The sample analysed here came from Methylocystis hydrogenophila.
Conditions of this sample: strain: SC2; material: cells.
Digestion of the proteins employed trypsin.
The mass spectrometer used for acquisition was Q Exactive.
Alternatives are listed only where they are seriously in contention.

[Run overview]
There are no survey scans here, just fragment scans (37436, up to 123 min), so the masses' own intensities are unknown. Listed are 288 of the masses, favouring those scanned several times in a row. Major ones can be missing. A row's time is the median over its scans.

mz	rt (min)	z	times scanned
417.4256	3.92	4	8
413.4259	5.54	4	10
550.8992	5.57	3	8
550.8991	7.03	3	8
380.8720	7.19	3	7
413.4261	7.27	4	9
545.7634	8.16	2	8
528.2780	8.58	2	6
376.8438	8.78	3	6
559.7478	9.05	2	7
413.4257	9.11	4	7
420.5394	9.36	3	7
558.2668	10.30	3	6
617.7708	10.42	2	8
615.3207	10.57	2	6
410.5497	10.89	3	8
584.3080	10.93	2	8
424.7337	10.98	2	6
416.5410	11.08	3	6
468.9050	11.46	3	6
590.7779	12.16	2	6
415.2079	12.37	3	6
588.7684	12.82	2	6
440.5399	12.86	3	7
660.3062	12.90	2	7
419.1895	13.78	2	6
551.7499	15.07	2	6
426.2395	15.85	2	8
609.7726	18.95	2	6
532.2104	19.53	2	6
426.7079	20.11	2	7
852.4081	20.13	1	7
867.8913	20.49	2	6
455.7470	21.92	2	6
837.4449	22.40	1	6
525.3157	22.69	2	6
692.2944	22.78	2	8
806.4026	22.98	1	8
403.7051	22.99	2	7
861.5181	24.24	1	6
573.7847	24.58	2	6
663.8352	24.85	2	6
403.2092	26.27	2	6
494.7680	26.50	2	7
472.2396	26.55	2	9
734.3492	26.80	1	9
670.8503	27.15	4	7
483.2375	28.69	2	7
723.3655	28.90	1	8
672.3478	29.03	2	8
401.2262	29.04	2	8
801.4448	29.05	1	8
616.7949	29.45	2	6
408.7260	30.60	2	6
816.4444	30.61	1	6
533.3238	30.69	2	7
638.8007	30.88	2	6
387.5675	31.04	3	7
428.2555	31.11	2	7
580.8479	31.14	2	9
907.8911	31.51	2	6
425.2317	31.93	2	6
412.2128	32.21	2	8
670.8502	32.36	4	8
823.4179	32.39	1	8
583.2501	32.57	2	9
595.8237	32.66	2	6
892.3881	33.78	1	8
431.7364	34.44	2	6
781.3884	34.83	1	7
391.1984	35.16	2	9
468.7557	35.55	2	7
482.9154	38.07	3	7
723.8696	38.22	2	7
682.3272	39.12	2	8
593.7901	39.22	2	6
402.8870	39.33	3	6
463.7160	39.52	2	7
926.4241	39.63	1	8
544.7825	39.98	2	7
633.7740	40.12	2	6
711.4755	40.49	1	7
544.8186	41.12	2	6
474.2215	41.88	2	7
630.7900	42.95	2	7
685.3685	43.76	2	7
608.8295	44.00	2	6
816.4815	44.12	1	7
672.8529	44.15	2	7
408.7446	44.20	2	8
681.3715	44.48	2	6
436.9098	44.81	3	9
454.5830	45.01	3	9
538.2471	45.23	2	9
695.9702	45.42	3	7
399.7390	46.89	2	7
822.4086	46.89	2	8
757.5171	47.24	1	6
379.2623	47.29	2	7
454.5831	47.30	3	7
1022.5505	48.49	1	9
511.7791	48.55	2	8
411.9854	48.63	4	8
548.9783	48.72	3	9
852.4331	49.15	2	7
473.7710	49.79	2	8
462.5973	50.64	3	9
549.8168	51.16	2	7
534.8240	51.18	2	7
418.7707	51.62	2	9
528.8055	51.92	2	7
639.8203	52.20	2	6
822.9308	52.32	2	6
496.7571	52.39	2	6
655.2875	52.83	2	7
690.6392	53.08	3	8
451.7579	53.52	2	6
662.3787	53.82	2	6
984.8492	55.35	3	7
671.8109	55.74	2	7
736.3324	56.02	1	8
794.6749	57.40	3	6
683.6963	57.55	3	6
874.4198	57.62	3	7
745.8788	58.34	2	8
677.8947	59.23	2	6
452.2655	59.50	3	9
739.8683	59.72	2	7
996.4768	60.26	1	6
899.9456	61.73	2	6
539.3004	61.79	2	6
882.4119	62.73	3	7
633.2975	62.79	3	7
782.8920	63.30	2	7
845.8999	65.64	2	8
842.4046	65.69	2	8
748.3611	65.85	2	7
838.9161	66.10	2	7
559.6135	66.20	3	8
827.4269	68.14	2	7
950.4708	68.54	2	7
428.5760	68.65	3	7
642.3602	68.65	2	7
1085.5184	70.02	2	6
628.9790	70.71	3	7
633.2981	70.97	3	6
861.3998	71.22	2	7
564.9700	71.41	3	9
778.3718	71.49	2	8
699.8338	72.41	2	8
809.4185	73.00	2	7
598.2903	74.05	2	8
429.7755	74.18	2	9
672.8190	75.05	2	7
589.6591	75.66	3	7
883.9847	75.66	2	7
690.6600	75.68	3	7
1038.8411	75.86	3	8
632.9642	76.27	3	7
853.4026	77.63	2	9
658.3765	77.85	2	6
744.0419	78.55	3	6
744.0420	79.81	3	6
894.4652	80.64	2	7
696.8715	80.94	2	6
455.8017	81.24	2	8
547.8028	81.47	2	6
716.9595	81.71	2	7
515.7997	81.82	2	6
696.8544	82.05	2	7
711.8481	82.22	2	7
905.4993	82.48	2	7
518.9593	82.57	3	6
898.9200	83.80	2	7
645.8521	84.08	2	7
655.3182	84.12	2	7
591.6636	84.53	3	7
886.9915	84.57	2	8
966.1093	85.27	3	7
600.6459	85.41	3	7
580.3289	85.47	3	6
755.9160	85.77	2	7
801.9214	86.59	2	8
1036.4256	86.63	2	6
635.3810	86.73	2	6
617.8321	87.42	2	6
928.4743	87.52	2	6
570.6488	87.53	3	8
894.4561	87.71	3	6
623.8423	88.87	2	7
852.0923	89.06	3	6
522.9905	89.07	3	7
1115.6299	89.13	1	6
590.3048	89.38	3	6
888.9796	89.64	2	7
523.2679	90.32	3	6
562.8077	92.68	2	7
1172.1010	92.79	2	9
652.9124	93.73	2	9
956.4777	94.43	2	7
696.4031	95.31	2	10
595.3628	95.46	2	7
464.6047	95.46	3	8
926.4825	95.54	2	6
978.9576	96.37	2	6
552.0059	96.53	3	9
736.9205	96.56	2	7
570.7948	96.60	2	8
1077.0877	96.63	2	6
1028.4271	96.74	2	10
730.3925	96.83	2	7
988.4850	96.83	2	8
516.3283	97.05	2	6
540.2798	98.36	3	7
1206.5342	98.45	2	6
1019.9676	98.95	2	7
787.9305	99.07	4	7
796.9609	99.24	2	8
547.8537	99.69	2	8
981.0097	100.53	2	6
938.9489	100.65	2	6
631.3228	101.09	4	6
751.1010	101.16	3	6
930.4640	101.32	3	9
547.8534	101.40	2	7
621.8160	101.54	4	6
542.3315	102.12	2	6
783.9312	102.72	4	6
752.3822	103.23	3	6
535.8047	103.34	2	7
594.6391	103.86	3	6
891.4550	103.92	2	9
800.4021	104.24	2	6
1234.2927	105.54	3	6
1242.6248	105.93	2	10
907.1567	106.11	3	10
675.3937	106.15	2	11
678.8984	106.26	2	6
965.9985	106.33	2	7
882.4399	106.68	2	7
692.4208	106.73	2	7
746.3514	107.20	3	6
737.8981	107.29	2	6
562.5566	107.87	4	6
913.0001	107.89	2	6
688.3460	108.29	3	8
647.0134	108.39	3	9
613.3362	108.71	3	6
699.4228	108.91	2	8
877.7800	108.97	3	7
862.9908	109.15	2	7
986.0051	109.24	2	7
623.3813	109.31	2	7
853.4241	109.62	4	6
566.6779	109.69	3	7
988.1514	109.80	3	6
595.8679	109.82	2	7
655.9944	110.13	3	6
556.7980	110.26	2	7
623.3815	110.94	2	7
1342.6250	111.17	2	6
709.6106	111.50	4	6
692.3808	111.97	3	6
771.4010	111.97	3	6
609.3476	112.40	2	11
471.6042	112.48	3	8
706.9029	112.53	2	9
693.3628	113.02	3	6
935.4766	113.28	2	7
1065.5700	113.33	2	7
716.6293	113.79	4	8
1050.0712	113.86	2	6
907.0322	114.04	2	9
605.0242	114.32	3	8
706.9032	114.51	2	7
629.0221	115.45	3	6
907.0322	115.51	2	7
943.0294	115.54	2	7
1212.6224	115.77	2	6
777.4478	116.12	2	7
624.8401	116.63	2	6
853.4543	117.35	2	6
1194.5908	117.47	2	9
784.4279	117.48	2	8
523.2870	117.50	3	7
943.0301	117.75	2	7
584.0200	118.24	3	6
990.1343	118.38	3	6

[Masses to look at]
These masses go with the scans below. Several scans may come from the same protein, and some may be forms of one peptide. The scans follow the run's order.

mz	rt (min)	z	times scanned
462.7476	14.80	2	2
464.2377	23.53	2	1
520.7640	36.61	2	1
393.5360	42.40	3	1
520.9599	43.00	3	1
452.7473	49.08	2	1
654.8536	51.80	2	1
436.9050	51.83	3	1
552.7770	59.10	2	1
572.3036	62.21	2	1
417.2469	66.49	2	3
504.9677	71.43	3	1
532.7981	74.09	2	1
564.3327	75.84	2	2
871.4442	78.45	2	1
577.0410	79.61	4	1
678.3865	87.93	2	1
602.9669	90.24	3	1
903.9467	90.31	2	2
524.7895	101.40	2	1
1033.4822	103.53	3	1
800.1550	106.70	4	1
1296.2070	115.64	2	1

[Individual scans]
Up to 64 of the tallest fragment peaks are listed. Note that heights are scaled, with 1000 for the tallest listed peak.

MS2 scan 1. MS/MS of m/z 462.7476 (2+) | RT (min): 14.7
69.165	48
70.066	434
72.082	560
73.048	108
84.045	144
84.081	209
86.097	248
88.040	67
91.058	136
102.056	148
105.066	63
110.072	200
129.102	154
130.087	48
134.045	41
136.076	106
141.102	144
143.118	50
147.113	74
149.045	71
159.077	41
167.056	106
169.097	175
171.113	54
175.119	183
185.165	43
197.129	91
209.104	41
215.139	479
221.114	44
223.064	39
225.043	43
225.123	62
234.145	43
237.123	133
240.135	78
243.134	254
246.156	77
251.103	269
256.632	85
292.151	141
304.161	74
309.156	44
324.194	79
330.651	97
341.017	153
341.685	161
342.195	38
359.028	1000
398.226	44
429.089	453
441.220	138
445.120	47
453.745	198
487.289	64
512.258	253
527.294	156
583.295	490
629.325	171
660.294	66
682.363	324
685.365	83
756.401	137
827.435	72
Fragment matches: Imm-V at 72.082, Imm-E-H2O at 84.045, Imm-L/I at 86.097, a1 at 102.056, Imm-H at 110.072, int VA-CO at 143.118, int VA at 171.113, y1 at 175.119, int AH at 209.104, a2 at 215.139, b2-H2O at 225.123, b2 at 243.134, y4^2 at 256.632, y5^2 at 292.151, y2 at 304.161, b3-H2O at 324.194, y6^2 at 341.685, y7^2 at 398.226, y3 at 441.220, prec-H2O^2 at 453.745, y4 at 512.258, y5 at 583.295, y6 at 682.363
Proposed peptides:
1. ELVAAHER - 99%
Source protein: CBS domain-containing protein (F7D13_15395, A0ABX6EKI2, Methylocystis rosea)

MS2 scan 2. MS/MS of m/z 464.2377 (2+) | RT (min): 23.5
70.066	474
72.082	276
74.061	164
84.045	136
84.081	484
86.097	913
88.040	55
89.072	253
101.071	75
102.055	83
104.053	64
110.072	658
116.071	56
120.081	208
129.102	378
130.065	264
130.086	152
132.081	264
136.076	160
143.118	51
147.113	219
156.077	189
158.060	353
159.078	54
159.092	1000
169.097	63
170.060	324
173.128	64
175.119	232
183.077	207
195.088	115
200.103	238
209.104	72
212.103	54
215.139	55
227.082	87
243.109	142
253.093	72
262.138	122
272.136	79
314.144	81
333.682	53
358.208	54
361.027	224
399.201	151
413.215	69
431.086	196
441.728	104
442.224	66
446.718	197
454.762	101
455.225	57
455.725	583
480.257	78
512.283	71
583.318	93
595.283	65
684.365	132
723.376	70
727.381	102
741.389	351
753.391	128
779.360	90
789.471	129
Fragment matches: Imm-T at 74.061, Imm-K-NH3 at 84.081, Imm-L/I at 86.097, Imm-D at 88.040, Imm-H at 110.072, y1-H2O at 129.102, y1-NH3 at 130.086, y1 at 147.113, Imm-W at 159.092, y2 at 262.138, y6-H2O^2 at 333.682, y3 at 399.201, prec-H2O^2 at 455.225, prec-NH3^2 at 455.725, y4 at 512.283, y5 at 583.318, y6 at 684.365, y7-H2O at 723.376, y7 at 741.389
Proposed peptides:
1. WGTALHDK - 99%
Source protein: Transglutaminase family protein (EHO51_10290, A0A3G8M7D0, Methylocystis rosea)

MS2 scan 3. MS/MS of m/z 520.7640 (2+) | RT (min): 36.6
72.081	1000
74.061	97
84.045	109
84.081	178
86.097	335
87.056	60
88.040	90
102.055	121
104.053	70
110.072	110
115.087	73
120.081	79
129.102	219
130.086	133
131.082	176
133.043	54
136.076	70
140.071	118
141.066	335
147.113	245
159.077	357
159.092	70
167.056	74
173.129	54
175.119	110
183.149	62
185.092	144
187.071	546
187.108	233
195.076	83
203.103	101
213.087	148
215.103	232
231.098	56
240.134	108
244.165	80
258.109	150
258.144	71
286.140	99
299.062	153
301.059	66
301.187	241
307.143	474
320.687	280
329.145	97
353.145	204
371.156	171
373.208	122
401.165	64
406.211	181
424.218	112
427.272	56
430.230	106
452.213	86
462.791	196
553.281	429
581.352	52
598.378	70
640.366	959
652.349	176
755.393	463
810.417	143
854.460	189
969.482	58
Fragment matches: Imm-V at 72.081, Imm-E-H2O at 84.045, Imm-K-NH3 at 84.081, Imm-L/I at 86.097, Imm-D at 88.040, Imm-E at 102.055, y1-H2O at 129.102, y1-NH3 at 130.086, y1 at 147.113, a2 at 159.077, int DP-CO at 185.092, b2 at 187.071, int DV-CO at 187.108, int DP at 213.087, int DV at 215.103, y2 at 244.165, a3 at 258.144, b3 at 286.140, y3 at 301.187, y6^2 at 320.687, b4 at 401.165, y4 at 430.230, y6 at 640.366, y7 at 755.393, y8 at 854.460, y9 at 969.482
Proposed peptides:
1. ADVDPIEGPK - 99%
Source protein: Transglutaminase family protein (EHO51_10290, A0A3G8M7D0, Methylocystis rosea)

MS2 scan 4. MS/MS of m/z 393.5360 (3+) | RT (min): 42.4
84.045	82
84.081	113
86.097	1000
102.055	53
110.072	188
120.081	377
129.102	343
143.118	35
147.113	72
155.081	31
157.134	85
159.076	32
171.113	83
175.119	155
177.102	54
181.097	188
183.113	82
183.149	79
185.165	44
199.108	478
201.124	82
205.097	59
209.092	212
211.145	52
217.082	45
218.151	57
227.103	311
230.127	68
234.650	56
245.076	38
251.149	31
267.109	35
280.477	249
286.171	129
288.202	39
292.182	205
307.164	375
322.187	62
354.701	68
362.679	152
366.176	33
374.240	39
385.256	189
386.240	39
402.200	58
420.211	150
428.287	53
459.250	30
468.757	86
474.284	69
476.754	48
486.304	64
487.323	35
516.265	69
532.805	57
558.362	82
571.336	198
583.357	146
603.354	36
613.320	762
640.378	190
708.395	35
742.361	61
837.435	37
Fragment matches: Imm-E-H2O at 84.045, Imm-L/I at 86.097, a1 at 102.055, Imm-H at 110.072, Imm-F at 120.081, int PG at 155.081, y1 at 175.119, int PL-CO at 183.149, a2 at 199.108, b2-H2O at 209.092, int PL at 211.145, b2 at 227.103, y3^2 at 230.127, y7^3 at 280.477, y5^2 at 307.164, y2 at 322.187, y6-H2O^2 at 362.679, y7^2 at 420.211, y3 at 459.250, y8^2 at 476.754, y4 at 516.265, y5 at 613.320, y6 at 742.361
Proposed peptides:
1. EPLPEPGHFR - 99%
Source protein: Transglutaminase family protein (EHO51_10290, A0A3G8M7D0, Methylocystis rosea)

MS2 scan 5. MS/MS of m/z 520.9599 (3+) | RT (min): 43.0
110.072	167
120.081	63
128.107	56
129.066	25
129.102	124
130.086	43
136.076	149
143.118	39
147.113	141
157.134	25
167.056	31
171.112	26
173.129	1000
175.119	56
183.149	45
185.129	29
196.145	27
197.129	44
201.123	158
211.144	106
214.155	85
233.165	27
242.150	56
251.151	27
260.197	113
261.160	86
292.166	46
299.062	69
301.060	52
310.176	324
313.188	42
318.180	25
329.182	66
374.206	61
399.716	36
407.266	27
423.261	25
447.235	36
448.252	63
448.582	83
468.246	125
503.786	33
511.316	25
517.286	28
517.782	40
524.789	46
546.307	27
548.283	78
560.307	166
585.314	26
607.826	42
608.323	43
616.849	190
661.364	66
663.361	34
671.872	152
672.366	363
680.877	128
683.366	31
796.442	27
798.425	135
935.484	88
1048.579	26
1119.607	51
Fragment matches: Imm-H at 110.072, y1-H2O at 129.102, y1-NH3 at 130.086, Imm-Y at 136.076, y1 at 147.113, int IA-CO at 157.134, a2 at 173.129, int IA at 185.129, b2 at 201.123, int IQ-CO at 214.155, int IQ at 242.150, int LH at 251.151, y2-H2O at 292.166, y2 at 310.176, int QIA at 313.188, b3 at 329.182, y6^2 at 399.716, y3 at 447.235, y7^2 at 468.246, y8^2 at 524.789, y4 at 548.283, y9^2 at 560.307, y10^2 at 616.849, y5 at 661.364, y11-H2O^2 at 671.872, y11-NH3^2 at 672.366, y11^2 at 680.877, y6 at 798.425, y7 at 935.484, y9 at 1119.607
Proposed peptides:
1. SIQIALHHITHYK - 99%
Source protein: Transglutaminase family protein (EHO51_10290, A0A3G8M7D0, Methylocystis rosea)

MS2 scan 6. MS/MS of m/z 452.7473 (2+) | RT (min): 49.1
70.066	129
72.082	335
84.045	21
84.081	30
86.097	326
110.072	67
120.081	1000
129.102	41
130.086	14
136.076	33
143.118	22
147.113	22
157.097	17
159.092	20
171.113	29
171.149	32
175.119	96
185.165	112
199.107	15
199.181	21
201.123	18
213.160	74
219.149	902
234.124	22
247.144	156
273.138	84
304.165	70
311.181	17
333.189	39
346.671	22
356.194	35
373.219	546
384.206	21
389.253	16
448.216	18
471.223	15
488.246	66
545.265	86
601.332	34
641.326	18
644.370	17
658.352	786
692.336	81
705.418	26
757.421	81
Fragment matches: Imm-P at 70.066, Imm-V at 72.082, Imm-L/I at 86.097, Imm-F at 120.081, y1 at 175.119, a2 at 185.165, b2 at 213.160, int VF-CO at 219.149, int VF at 247.144, y5^2 at 273.138, y3 at 333.189, y6^2 at 346.671, y4 at 448.216, y5 at 545.265, b6-H2O at 641.326, y6 at 692.336
Proposed peptides:
1. LVFPDSAR - 95%
Source protein: a variant or close relative of Transglutaminase family protein (EHO51_10290, A0A3G8M7D0, Methylocystis rosea)

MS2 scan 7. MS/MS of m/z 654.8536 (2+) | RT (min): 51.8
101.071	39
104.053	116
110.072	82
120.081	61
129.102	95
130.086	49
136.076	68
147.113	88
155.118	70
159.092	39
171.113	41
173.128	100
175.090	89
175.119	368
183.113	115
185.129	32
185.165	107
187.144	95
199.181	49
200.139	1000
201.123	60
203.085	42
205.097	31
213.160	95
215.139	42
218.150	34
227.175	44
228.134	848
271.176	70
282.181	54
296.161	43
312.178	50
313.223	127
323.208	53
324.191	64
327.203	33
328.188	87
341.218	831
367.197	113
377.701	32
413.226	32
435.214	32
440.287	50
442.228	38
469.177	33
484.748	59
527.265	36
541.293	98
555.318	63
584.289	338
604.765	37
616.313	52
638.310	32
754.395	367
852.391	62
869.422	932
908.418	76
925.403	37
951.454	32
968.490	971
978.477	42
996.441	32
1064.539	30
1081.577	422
Fragment matches: nothing assigned
Proposed peptides: unidentified

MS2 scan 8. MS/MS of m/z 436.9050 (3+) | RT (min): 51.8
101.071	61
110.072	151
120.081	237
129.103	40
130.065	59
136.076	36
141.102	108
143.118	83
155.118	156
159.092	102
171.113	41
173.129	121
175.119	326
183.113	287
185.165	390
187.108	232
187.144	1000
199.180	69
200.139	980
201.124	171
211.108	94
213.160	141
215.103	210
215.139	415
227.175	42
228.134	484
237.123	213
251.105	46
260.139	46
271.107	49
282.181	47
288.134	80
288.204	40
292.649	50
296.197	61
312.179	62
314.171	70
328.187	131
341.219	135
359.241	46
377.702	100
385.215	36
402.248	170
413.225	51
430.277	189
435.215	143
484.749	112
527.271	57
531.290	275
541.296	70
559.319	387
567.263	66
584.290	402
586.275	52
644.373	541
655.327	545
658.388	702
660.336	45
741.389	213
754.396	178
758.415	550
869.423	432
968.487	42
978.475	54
Fragment matches: nothing assigned
Proposed peptides: not identified

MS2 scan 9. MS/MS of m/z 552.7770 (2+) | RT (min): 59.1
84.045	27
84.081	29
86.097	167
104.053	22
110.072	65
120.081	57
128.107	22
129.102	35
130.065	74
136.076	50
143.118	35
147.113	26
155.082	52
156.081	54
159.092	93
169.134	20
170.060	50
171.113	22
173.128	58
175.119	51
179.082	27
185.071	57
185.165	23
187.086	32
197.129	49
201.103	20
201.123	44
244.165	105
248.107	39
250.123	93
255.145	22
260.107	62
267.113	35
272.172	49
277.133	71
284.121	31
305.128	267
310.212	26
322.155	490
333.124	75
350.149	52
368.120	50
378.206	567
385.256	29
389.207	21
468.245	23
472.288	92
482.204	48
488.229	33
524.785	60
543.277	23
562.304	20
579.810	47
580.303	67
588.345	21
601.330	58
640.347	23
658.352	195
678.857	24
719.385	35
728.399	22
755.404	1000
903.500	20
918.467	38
Fragment matches: Imm-E-H2O at 84.045, Imm-L/I at 86.097, Imm-Y at 136.076, int PG at 155.082, Imm-W at 159.092, int SL-CO at 173.128, y1 at 175.119, int SL at 201.123, y2-NH3 at 255.145, y2 at 272.172, int PGE at 284.121, a2 at 322.155, b2 at 350.149, y7^2 at 378.206, y3 at 385.256, y4 at 472.288, y5 at 601.330, y6-H2O at 640.347, y6 at 658.352, y7 at 755.404, y8 at 918.467
Proposed peptides:
1. WYPGESLPR - 99%
Source protein: Transglutaminase family protein (EHO51_10290, A0A3G8M7D0, Methylocystis rosea)

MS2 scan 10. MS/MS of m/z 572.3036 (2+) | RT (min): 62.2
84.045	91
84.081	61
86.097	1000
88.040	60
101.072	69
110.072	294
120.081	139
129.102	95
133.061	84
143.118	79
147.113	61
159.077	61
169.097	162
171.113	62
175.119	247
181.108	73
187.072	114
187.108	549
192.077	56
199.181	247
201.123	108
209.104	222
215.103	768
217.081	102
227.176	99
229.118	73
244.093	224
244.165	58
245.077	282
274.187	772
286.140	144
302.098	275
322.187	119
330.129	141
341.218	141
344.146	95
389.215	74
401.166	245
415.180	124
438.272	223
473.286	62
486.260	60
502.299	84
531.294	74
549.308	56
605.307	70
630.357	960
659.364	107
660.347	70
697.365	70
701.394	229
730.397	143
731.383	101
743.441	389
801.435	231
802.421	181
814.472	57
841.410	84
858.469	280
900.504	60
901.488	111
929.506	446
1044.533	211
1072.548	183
Fragment matches: Imm-L/I at 86.097, Imm-D at 88.040, int LG-CO at 143.118, int DA-CO at 159.077, int LG at 171.113, y1 at 175.119, int DA at 187.072, a2 at 187.108, int DL-CO at 201.123, b2 at 215.103, int DL at 229.118, y2 at 274.187, b3 at 286.140, int DAD at 302.098, y3 at 389.215, b4 at 401.166, int DADL at 415.180, y4 at 502.299, y6 at 630.357, y7 at 743.441, y8 at 858.469, y9 at 929.506, y10 at 1044.533
Proposed peptides:
1. VDADLGALDVR - 99%
Source protein: Transglutaminase family protein (EHO51_10290, A0A3G8M7D0, Methylocystis rosea)

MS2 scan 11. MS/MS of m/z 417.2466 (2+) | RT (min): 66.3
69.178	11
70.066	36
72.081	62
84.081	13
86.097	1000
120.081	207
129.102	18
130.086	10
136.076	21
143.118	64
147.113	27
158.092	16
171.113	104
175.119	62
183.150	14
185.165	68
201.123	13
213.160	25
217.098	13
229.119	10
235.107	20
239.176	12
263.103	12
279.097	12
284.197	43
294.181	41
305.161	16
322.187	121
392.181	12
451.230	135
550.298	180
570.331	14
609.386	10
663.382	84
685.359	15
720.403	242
Fragment matches: Imm-V at 72.081, Imm-L/I at 86.097, Imm-F at 120.081, a2 at 143.118, y1-NH3 at 158.092, b2 at 171.113, y1 at 175.119, int LV-CO at 185.165, int VE-CO at 201.123, int LV at 213.160, int VE at 229.119, b3 at 284.197, y2-NH3 at 305.161, y2 at 322.187, y3 at 451.230, y4 at 550.298, y5 at 663.382, y6 at 720.403
Proposed peptides:
1. LGLVEFR - 99%
Source protein: Transglutaminase family protein (EHO51_10290, A0A3G8M7D0, Methylocystis rosea)

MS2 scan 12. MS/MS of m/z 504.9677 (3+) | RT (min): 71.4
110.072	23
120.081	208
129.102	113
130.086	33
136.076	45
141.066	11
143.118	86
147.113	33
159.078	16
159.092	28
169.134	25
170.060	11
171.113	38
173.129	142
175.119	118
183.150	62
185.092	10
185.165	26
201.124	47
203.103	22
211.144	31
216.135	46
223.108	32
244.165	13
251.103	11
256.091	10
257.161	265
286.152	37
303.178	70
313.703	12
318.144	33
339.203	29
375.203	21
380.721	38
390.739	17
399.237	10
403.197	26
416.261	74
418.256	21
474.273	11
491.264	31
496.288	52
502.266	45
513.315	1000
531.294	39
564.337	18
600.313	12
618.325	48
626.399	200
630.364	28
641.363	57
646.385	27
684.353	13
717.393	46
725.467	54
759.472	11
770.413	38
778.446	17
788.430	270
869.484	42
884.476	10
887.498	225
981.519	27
Fragment matches: Imm-F at 120.081, int TG-H2O at 141.066, a2 at 143.118, int TG at 159.078, b2 at 171.113, int LS-CO at 173.129, y1 at 175.119, int LP-CO at 183.150, int LS at 201.124, int LP at 211.144, int SK at 216.135, y4^2 at 257.161, y2-NH3 at 286.152, y2 at 303.178, y5^2 at 313.703, int PIQ at 339.203, y3-NH3 at 399.237, int PTGF at 403.197, y3 at 416.261, y4-NH3 at 496.288, int PTGFV at 502.266, y4 at 513.315, y10^2 at 564.337, y5 at 626.399, b7 at 641.363, y6 at 725.467, b8-H2O at 770.413, b8 at 788.430, b9-H2O at 869.484, b9 at 887.498
Proposed peptides:
1. GLSKPTGFVLPIQR - 99%
Source protein: Transglutaminase family protein (EHO51_10290, A0A3G8M7D0, Methylocystis rosea)

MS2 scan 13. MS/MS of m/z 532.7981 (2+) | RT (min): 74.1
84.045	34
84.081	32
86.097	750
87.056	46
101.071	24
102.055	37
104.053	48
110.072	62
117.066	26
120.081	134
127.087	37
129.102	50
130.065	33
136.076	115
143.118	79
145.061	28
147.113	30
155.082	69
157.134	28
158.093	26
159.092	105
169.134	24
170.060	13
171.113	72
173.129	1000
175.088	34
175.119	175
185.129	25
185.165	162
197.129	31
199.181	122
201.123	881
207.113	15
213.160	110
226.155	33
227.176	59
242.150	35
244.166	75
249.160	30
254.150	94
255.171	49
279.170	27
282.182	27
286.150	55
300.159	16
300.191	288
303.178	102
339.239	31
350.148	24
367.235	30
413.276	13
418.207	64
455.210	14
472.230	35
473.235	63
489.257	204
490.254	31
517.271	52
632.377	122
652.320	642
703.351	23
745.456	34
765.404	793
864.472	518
Fragment matches: Imm-Q-NH3 at 84.045, Imm-L/I at 86.097, Imm-Q at 101.071, Imm-Y at 136.076, y1-NH3 at 158.093, Imm-W at 159.092, a2 at 173.129, y1 at 175.119, int LV-CO at 185.165, b2 at 201.123, int LV at 213.160, b3-H2O at 282.182, y2-NH3 at 286.150, b3 at 300.191, y2 at 303.178, int YW at 350.148, b4 at 413.276, y3-NH3 at 472.230, y3 at 489.257, y4 at 652.320, y5 at 765.404, y6 at 864.472
Proposed peptides:
1. SLVLYWQR - 99%
Source protein: Transglutaminase family protein (EHO51_10290, A0A3G8M7D0, Methylocystis rosea)

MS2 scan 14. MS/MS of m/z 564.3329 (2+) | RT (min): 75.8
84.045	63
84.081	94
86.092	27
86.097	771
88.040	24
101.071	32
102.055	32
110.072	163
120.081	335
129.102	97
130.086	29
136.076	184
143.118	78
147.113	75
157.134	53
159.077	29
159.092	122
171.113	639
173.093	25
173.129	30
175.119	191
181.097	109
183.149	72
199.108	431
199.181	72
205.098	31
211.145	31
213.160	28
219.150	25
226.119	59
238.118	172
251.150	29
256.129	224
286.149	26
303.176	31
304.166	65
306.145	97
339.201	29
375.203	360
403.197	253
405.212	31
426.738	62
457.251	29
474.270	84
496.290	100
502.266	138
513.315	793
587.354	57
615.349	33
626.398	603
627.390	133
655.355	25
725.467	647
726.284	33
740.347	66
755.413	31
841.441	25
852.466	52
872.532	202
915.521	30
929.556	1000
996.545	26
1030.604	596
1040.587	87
Relative to scan 12, this peptide measures about 385.23 Da lighter. Recurring here: scan 12's y1, y2, y4, y5 and y6. Moved by the same mass: scan 12's b7 to 256.129 (b3 here), b8 to 403.197 (b4 here), b9 to 502.266 (b5 here).
Fragment matches: Imm-Q-NH3 at 84.045, Imm-L/I at 86.097, Imm-Q at 101.071, Imm-F at 120.081, int TG at 159.077, a2 at 171.113, y1 at 175.119, b2-H2O at 181.097, int LP-CO at 183.149, b2 at 199.108, int GF at 205.098, int LP at 211.145, int VL at 213.160, b3-H2O at 238.118, b3 at 256.129, y2-NH3 at 286.149, y2 at 303.176, int GFV at 304.166, int TGF at 306.145, int PIQ at 339.201, a4 at 375.203, b4 at 403.197, int TGFV at 405.212, a5 at 474.270, y4-NH3 at 496.290, b5 at 502.266, y4 at 513.315, a6 at 587.354, b6 at 615.349, y5 at 626.398, y6 at 725.467, y7 at 872.532, y8 at 929.556, y9 at 1030.604
Proposed peptides:
1. PTGFVLPIQR - 99%
Source protein: Transglutaminase family protein (EHO51_10290, A0A3G8M7D0, Methylocystis rosea)

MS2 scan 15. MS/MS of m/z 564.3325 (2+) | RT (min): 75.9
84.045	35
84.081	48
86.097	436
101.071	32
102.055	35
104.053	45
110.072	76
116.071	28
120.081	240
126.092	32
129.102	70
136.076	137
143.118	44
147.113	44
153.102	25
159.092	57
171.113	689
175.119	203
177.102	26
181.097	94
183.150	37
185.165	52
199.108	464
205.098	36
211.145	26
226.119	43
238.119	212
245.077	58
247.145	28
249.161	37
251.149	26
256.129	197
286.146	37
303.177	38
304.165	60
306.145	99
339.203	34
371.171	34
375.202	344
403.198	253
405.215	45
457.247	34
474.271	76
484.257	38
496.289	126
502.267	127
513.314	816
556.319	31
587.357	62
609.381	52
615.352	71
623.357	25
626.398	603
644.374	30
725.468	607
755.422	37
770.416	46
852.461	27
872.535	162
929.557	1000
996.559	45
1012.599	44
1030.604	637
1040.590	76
Same precursor as scan 14 and at about the same time. Shared peaks include that scan's y1, y2, y4, y5, y6, y7, y8 and y9.
Fragment matches: Imm-Q-NH3 at 84.045, Imm-L/I at 86.097, Imm-Q at 101.071, Imm-F at 120.081, a2 at 171.113, y1 at 175.119, int GF-CO at 177.102, b2-H2O at 181.097, int LP-CO at 183.150, b2 at 199.108, int GF at 205.098, int LP at 211.145, b3-H2O at 238.119, int FV at 247.145, b3 at 256.129, y2 at 303.177, int GFV at 304.165, int TGF at 306.145, int PIQ at 339.203, a4 at 375.202, b4 at 403.198, int TGFV at 405.215, a5 at 474.271, b5-H2O at 484.257, y4-NH3 at 496.289, b5 at 502.267, y4 at 513.314, a6 at 587.357, b6 at 615.352, y5 at 626.398, y6 at 725.468, y7 at 872.535, y8 at 929.557, y9-H2O at 1012.599, y9 at 1030.604
Proposed peptides:
1. PTGFVLPIQR - 99%
Source protein: Transglutaminase family protein (EHO51_10290, A0A3G8M7D0, Methylocystis rosea)

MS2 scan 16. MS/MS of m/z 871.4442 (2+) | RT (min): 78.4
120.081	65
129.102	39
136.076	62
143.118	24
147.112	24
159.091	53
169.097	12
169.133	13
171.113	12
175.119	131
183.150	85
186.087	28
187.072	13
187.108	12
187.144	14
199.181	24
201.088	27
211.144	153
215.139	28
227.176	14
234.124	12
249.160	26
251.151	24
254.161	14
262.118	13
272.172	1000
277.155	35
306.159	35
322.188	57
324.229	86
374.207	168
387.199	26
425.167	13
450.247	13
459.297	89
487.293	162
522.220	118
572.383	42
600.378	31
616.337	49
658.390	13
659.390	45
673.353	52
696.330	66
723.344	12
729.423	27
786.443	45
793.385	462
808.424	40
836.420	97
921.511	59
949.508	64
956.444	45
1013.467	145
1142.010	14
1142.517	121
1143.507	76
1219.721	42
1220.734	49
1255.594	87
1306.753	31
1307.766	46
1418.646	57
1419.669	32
Fragment matches: Imm-Y at 136.076, y1 at 175.119, a2 at 183.150, int EG at 187.072, b2 at 211.144, int LY-CO at 249.160, y2-H2O at 254.161, y2 at 272.172, int LY at 277.155, b3 at 324.229, int PLY at 374.207, y3 at 387.199, int PPDD at 425.167, a4 at 459.297, b4 at 487.293, int PPPDD at 522.220, a5 at 572.383, b5 at 600.378, int PLYIE at 616.337, int PLYIEG at 673.353, y6 at 696.330, b6 at 729.423, b7 at 786.443, y7 at 793.385, a8 at 921.511, b8 at 949.508, y8 at 956.444, y9 at 1013.467, y10 at 1142.517, y11 at 1255.594, y12 at 1418.646
Proposed peptides:
1. LPLYIEGYPPPDDPR - 99%
Source protein: Transglutaminase family protein (EHO51_10290, A0A3G8M7D0, Methylocystis rosea)

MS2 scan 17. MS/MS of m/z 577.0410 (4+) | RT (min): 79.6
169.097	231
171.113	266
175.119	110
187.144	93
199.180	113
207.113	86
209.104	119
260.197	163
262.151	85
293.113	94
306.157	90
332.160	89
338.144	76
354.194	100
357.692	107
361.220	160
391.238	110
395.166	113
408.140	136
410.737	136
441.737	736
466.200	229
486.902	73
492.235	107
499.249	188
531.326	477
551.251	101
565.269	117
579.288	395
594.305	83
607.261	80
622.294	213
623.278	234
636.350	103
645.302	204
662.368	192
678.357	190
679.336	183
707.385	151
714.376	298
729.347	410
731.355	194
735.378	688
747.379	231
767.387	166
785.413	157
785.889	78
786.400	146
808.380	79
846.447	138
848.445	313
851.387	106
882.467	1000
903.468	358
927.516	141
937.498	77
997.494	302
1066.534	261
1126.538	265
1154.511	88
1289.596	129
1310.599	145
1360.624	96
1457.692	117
Fragment matches: nothing assigned
Proposed peptides: no peptide assigned

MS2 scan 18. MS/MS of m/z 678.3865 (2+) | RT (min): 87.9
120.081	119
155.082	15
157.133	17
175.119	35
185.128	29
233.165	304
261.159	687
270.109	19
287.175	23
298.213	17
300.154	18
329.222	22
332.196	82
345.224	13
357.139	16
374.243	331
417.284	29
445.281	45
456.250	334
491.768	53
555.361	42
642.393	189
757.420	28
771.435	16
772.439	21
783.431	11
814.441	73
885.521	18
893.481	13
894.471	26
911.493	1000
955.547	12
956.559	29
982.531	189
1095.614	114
Fragment matches: Imm-F at 120.081, int PG at 155.082, int LA-CO at 157.133, y1 at 175.119, int LA at 185.128, a2 at 233.165, b2 at 261.159, int PGD at 270.109, int FLA at 332.196, y3 at 345.224, int PGDS at 357.139, b3 at 374.243, a4 at 417.284, b4 at 445.281, y9^2 at 456.250, y10^2 at 491.768, y5 at 555.361, y6 at 642.393, y7 at 757.420, y8 at 814.441, y9-H2O at 893.481, y9-NH3 at 894.471, y9 at 911.493, y10 at 982.531, y11 at 1095.614
Proposed peptides:
1. LFLAPGDSPIGLR - 99%
Source protein: Transglutaminase family protein (EHO51_10290, A0A3G8M7D0, Methylocystis rosea)

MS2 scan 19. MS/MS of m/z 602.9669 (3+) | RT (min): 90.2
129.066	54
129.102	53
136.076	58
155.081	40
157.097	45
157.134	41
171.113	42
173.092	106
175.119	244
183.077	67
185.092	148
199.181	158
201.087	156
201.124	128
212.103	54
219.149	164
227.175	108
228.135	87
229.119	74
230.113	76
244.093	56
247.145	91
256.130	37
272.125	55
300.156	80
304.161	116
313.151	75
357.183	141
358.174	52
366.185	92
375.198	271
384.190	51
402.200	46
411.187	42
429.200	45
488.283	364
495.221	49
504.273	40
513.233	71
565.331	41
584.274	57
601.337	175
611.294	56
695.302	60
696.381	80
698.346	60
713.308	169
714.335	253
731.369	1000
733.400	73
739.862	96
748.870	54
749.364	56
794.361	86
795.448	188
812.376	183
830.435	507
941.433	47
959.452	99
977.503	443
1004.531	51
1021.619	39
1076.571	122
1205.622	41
Fragment matches: b2 at 129.066, int AT-H2O at 155.081, int AT at 173.092, y1 at 175.119, int AE-H2O at 183.077, int AE at 201.087, int EV-CO at 201.124, b3-H2O at 212.103, int VF-CO at 219.149, int VQ at 228.135, int EV at 229.119, b3 at 230.113, int QD at 244.093, int VF at 247.145, int AEA at 272.125, int AEV at 300.156, y2 at 304.161, b4-H2O at 313.151, y3-H2O at 357.183, y3-NH3 at 358.174, y6^2 at 366.185, y3 at 375.198, b5-H2O at 384.190, b5 at 402.200, int EAEV at 429.200, y4 at 488.283, b6-H2O at 513.233, b7-H2O at 584.274, b8-H2O at 713.308, y6-NH3 at 714.335, y6 at 731.369, b9-H2O at 812.376, y7 at 830.435, b10-H2O at 959.452, y8 at 977.503, y9 at 1076.571, y10 at 1205.622
Proposed peptides:
1. GATTAEAEVFVQDLAER - 99%
Source protein: Transglutaminase family protein (EHO51_10290, A0A3G8M7D0, Methylocystis rosea)

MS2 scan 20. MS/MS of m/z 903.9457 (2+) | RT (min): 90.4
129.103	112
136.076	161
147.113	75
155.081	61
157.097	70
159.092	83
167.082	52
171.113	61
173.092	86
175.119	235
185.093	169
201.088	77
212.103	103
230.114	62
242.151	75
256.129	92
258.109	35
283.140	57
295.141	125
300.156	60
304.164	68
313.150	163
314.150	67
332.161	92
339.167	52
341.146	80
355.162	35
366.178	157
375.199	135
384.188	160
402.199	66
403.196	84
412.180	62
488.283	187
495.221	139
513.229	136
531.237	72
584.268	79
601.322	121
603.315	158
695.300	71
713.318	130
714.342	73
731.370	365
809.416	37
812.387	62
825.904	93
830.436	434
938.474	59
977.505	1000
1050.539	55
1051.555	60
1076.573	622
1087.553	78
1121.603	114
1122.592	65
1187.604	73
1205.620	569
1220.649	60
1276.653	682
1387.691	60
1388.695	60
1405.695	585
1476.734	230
Same neutral mass as scan 19, at another charge and at about the same time. Recurring here: that scan's y2, y3, y4, y6, y7, y8, y9 and y10.
Fragment matches: int AT-H2O at 155.081, int AT at 173.092, y1 at 175.119, int AE at 201.088, b3-H2O at 212.103, b3 at 230.114, int AEV at 300.156, y2 at 304.164, b4-H2O at 313.150, y3 at 375.199, b5-H2O at 384.188, b5 at 402.199, y4 at 488.283, b6-H2O at 513.229, b6 at 531.237, b7-H2O at 584.268, y5 at 603.315, b8-H2O at 713.318, y6-NH3 at 714.342, y6 at 731.370, b9-H2O at 812.387, y7 at 830.436, y8 at 977.505, y9 at 1076.573, y10-H2O at 1187.604, y10 at 1205.620, y11 at 1276.653, y12-H2O at 1387.691, y12-H2O M+1 at 1388.695, y12 at 1405.695, y13 at 1476.734
Proposed peptides:
1. GATTAEAEVFVQDLAER - 99%
Source protein: Transglutaminase family protein (EHO51_10290, A0A3G8M7D0, Methylocystis rosea)

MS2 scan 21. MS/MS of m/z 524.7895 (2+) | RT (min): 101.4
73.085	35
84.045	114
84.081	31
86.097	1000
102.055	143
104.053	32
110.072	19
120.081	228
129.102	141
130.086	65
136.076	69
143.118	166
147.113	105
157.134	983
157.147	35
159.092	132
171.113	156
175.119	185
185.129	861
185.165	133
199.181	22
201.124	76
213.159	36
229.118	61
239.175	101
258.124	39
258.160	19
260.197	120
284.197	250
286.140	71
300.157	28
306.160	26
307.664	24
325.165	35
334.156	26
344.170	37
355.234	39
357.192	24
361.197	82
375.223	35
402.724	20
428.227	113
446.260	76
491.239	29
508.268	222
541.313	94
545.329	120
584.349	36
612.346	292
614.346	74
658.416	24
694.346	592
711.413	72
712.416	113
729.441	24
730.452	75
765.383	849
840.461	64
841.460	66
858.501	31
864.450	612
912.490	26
Fragment matches: Imm-L/I at 86.097, Imm-F at 120.081, int VA-CO at 143.118, a2 at 157.134, Imm-W at 159.092, int VA at 171.113, y1 at 175.119, b2 at 185.129, int LV-CO at 185.165, int LV at 213.159, int AW at 258.124, b3 at 284.197, int WF-CO at 306.160, int WF at 334.156, y2-NH3 at 344.170, b4 at 355.234, int VAW at 357.192, y2 at 361.197, y3-NH3 at 491.239, y3 at 508.268, b5 at 541.313, y4 at 694.346, y5 at 765.383, y6 at 864.450
Proposed peptides:
1. ALVAWFWR - 99%
Source protein: Transglutaminase family protein (EHO51_10290, A0A3G8M7D0, Methylocystis rosea)

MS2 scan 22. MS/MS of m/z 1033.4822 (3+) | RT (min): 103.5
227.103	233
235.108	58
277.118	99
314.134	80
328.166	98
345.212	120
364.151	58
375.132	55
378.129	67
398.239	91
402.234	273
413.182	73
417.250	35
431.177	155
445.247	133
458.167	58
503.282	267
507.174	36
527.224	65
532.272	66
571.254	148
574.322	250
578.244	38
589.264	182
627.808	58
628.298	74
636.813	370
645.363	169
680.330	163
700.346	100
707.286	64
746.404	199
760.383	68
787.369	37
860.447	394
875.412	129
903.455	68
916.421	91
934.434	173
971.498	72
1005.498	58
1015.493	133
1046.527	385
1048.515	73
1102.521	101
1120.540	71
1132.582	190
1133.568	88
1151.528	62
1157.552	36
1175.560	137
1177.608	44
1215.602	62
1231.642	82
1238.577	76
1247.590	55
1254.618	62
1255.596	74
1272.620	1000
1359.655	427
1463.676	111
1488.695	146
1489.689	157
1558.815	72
Fragment matches: int EP at 227.103, int FE at 277.118, int ESP at 314.134, b3-H2O at 328.166, y3 at 345.212, int FES at 364.151, int MGGE at 375.132, int DDF at 378.129, y4 at 402.234, int PEW at 413.182, int SIDD at 431.177, int PTFV at 445.247, y5 at 503.282, int DDFE at 507.174, int PEWN at 527.224, b6-H2O at 571.254, y6 at 574.322, b6 at 589.264, y12-H2O^2 at 627.808, y12-NH3^2 at 628.298, y12^2 at 636.813, y7 at 645.363, y13^2 at 680.330, y8 at 746.404, b8 at 787.369, y9 at 860.447, b9-H2O at 916.421, b9 at 934.434, b10-H2O at 1015.493, y10 at 1046.527, b11-H2O at 1102.521, b11 at 1120.540, y11-H2O at 1157.552, y11 at 1175.560, b12-H2O at 1215.602, y12-H2O at 1254.618, y23^2 at 1255.596, y12 at 1272.620, y13 at 1359.655, b14 at 1463.676, y14 at 1488.695, y14 M+1 at 1489.689
Proposed peptides:
1. LTMGGEPTFVSIDDFESPEWNTAATGPTK - 99%
Source protein: Transglutaminase family protein (EHO51_10290, A0A3G8M7D0, Methylocystis rosea)

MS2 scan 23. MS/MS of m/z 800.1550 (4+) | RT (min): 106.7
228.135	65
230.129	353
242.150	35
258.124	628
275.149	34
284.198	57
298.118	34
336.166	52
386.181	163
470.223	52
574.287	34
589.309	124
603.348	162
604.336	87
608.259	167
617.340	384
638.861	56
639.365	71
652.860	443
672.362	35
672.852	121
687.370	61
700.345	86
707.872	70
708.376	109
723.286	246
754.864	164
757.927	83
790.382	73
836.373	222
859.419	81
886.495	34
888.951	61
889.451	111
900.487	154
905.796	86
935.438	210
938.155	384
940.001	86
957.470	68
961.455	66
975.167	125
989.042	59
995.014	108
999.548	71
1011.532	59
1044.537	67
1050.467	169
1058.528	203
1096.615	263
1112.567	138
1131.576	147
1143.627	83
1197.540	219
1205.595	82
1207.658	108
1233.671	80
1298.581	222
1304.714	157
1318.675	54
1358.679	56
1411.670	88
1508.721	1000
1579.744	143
Fragment matches: a2 at 230.129, b2 at 258.124, int HPT at 336.166, b3 at 386.181, int PLTFD at 574.287, int PPSGLH at 589.309, y4 at 608.259, y5 at 723.286, y12^2 at 754.864, y13^2 at 790.382, y6 at 836.373, y24^3 at 905.796, y7 at 935.438, y25^3 at 938.155, b9-NH3 at 957.470, y8 at 1050.467, y19^2 at 1112.567, y9 at 1197.540, y10 at 1298.581, y11 at 1411.670, y12 at 1508.721, y13 at 1579.744
Proposed peptides:
1. AWQPPSGLHPTLPVHAPLTFDVIDC[+57.0215]WSR - 99%
Source protein: Transglutaminase family protein (EHO51_10290, A0A3G8M7D0, Methylocystis rosea)

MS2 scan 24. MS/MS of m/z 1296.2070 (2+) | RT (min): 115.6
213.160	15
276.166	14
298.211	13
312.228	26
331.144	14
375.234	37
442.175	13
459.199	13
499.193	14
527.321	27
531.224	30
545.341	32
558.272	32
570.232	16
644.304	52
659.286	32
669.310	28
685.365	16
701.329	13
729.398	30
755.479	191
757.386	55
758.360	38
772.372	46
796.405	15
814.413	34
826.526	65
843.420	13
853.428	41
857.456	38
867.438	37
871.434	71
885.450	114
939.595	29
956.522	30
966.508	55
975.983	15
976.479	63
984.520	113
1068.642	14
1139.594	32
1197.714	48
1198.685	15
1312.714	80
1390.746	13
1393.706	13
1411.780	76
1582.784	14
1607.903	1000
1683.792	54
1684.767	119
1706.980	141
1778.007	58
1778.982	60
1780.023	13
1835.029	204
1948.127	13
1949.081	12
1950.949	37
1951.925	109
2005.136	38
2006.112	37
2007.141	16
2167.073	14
Fragment matches: nothing assigned
Proposed peptides: unknown

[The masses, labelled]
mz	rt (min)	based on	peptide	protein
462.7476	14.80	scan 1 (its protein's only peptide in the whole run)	ELVAAHER	CBS domain-containing protein (A0ABX6EKI2) (rests on one peptide)
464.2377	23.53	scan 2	WGTALHDK	Transglutaminase family protein (A0A3G8M7D0)
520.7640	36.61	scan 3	ADVDPIEGPK	Transglutaminase family protein (A0A3G8M7D0)
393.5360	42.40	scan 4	EPLPEPGHFR	Transglutaminase family protein (A0A3G8M7D0)
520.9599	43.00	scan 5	SIQIALHHITHYK	Transglutaminase family protein (A0A3G8M7D0)
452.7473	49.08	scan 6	LVFPDSAR	a variant or close relative of Transglutaminase family protein (A0A3G8M7D0)
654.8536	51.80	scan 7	not assigned	-
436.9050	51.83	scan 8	not assigned	-
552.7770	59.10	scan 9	WYPGESLPR	Transglutaminase family protein (A0A3G8M7D0)
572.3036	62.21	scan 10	VDADLGALDVR	Transglutaminase family protein (A0A3G8M7D0)
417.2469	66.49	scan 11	LGLVEFR	Transglutaminase family protein (A0A3G8M7D0)
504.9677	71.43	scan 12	GLSKPTGFVLPIQR	Transglutaminase family protein (A0A3G8M7D0)
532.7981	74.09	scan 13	SLVLYWQR	Transglutaminase family protein (A0A3G8M7D0)
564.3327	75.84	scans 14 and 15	PTGFVLPIQR	Transglutaminase family protein (A0A3G8M7D0)
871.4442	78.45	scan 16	LPLYIEGYPPPDDPR	Transglutaminase family protein (A0A3G8M7D0)
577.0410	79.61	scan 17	not assigned	-
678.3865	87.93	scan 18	LFLAPGDSPIGLR	Transglutaminase family protein (A0A3G8M7D0)
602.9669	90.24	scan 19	GATTAEAEVFVQDLAER	Transglutaminase family protein (A0A3G8M7D0)
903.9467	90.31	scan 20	GATTAEAEVFVQDLAER	Transglutaminase family protein (A0A3G8M7D0)
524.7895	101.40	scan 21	ALVAWFWR	Transglutaminase family protein (A0A3G8M7D0)
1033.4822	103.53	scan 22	LTMGGEPTFVSIDDFESPEWNTAATGPTK	Transglutaminase family protein (A0A3G8M7D0)
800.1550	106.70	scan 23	AWQPPSGLHPTLPVHAPLTFDVIDC[+57.0215]WSR	Transglutaminase family protein (A0A3G8M7D0)
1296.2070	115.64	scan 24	not assigned	-

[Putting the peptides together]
- Scans 2, 3, 4, 5, 6, 9, 10, 11, 12, 13, 14, 15, 16, 18, 19, 20, 21, 22 and 23: 17 peptides of Transglutaminase family protein (EHO51_10290, A0A3G8M7D0, Methylocystis rosea) or of its close relatives.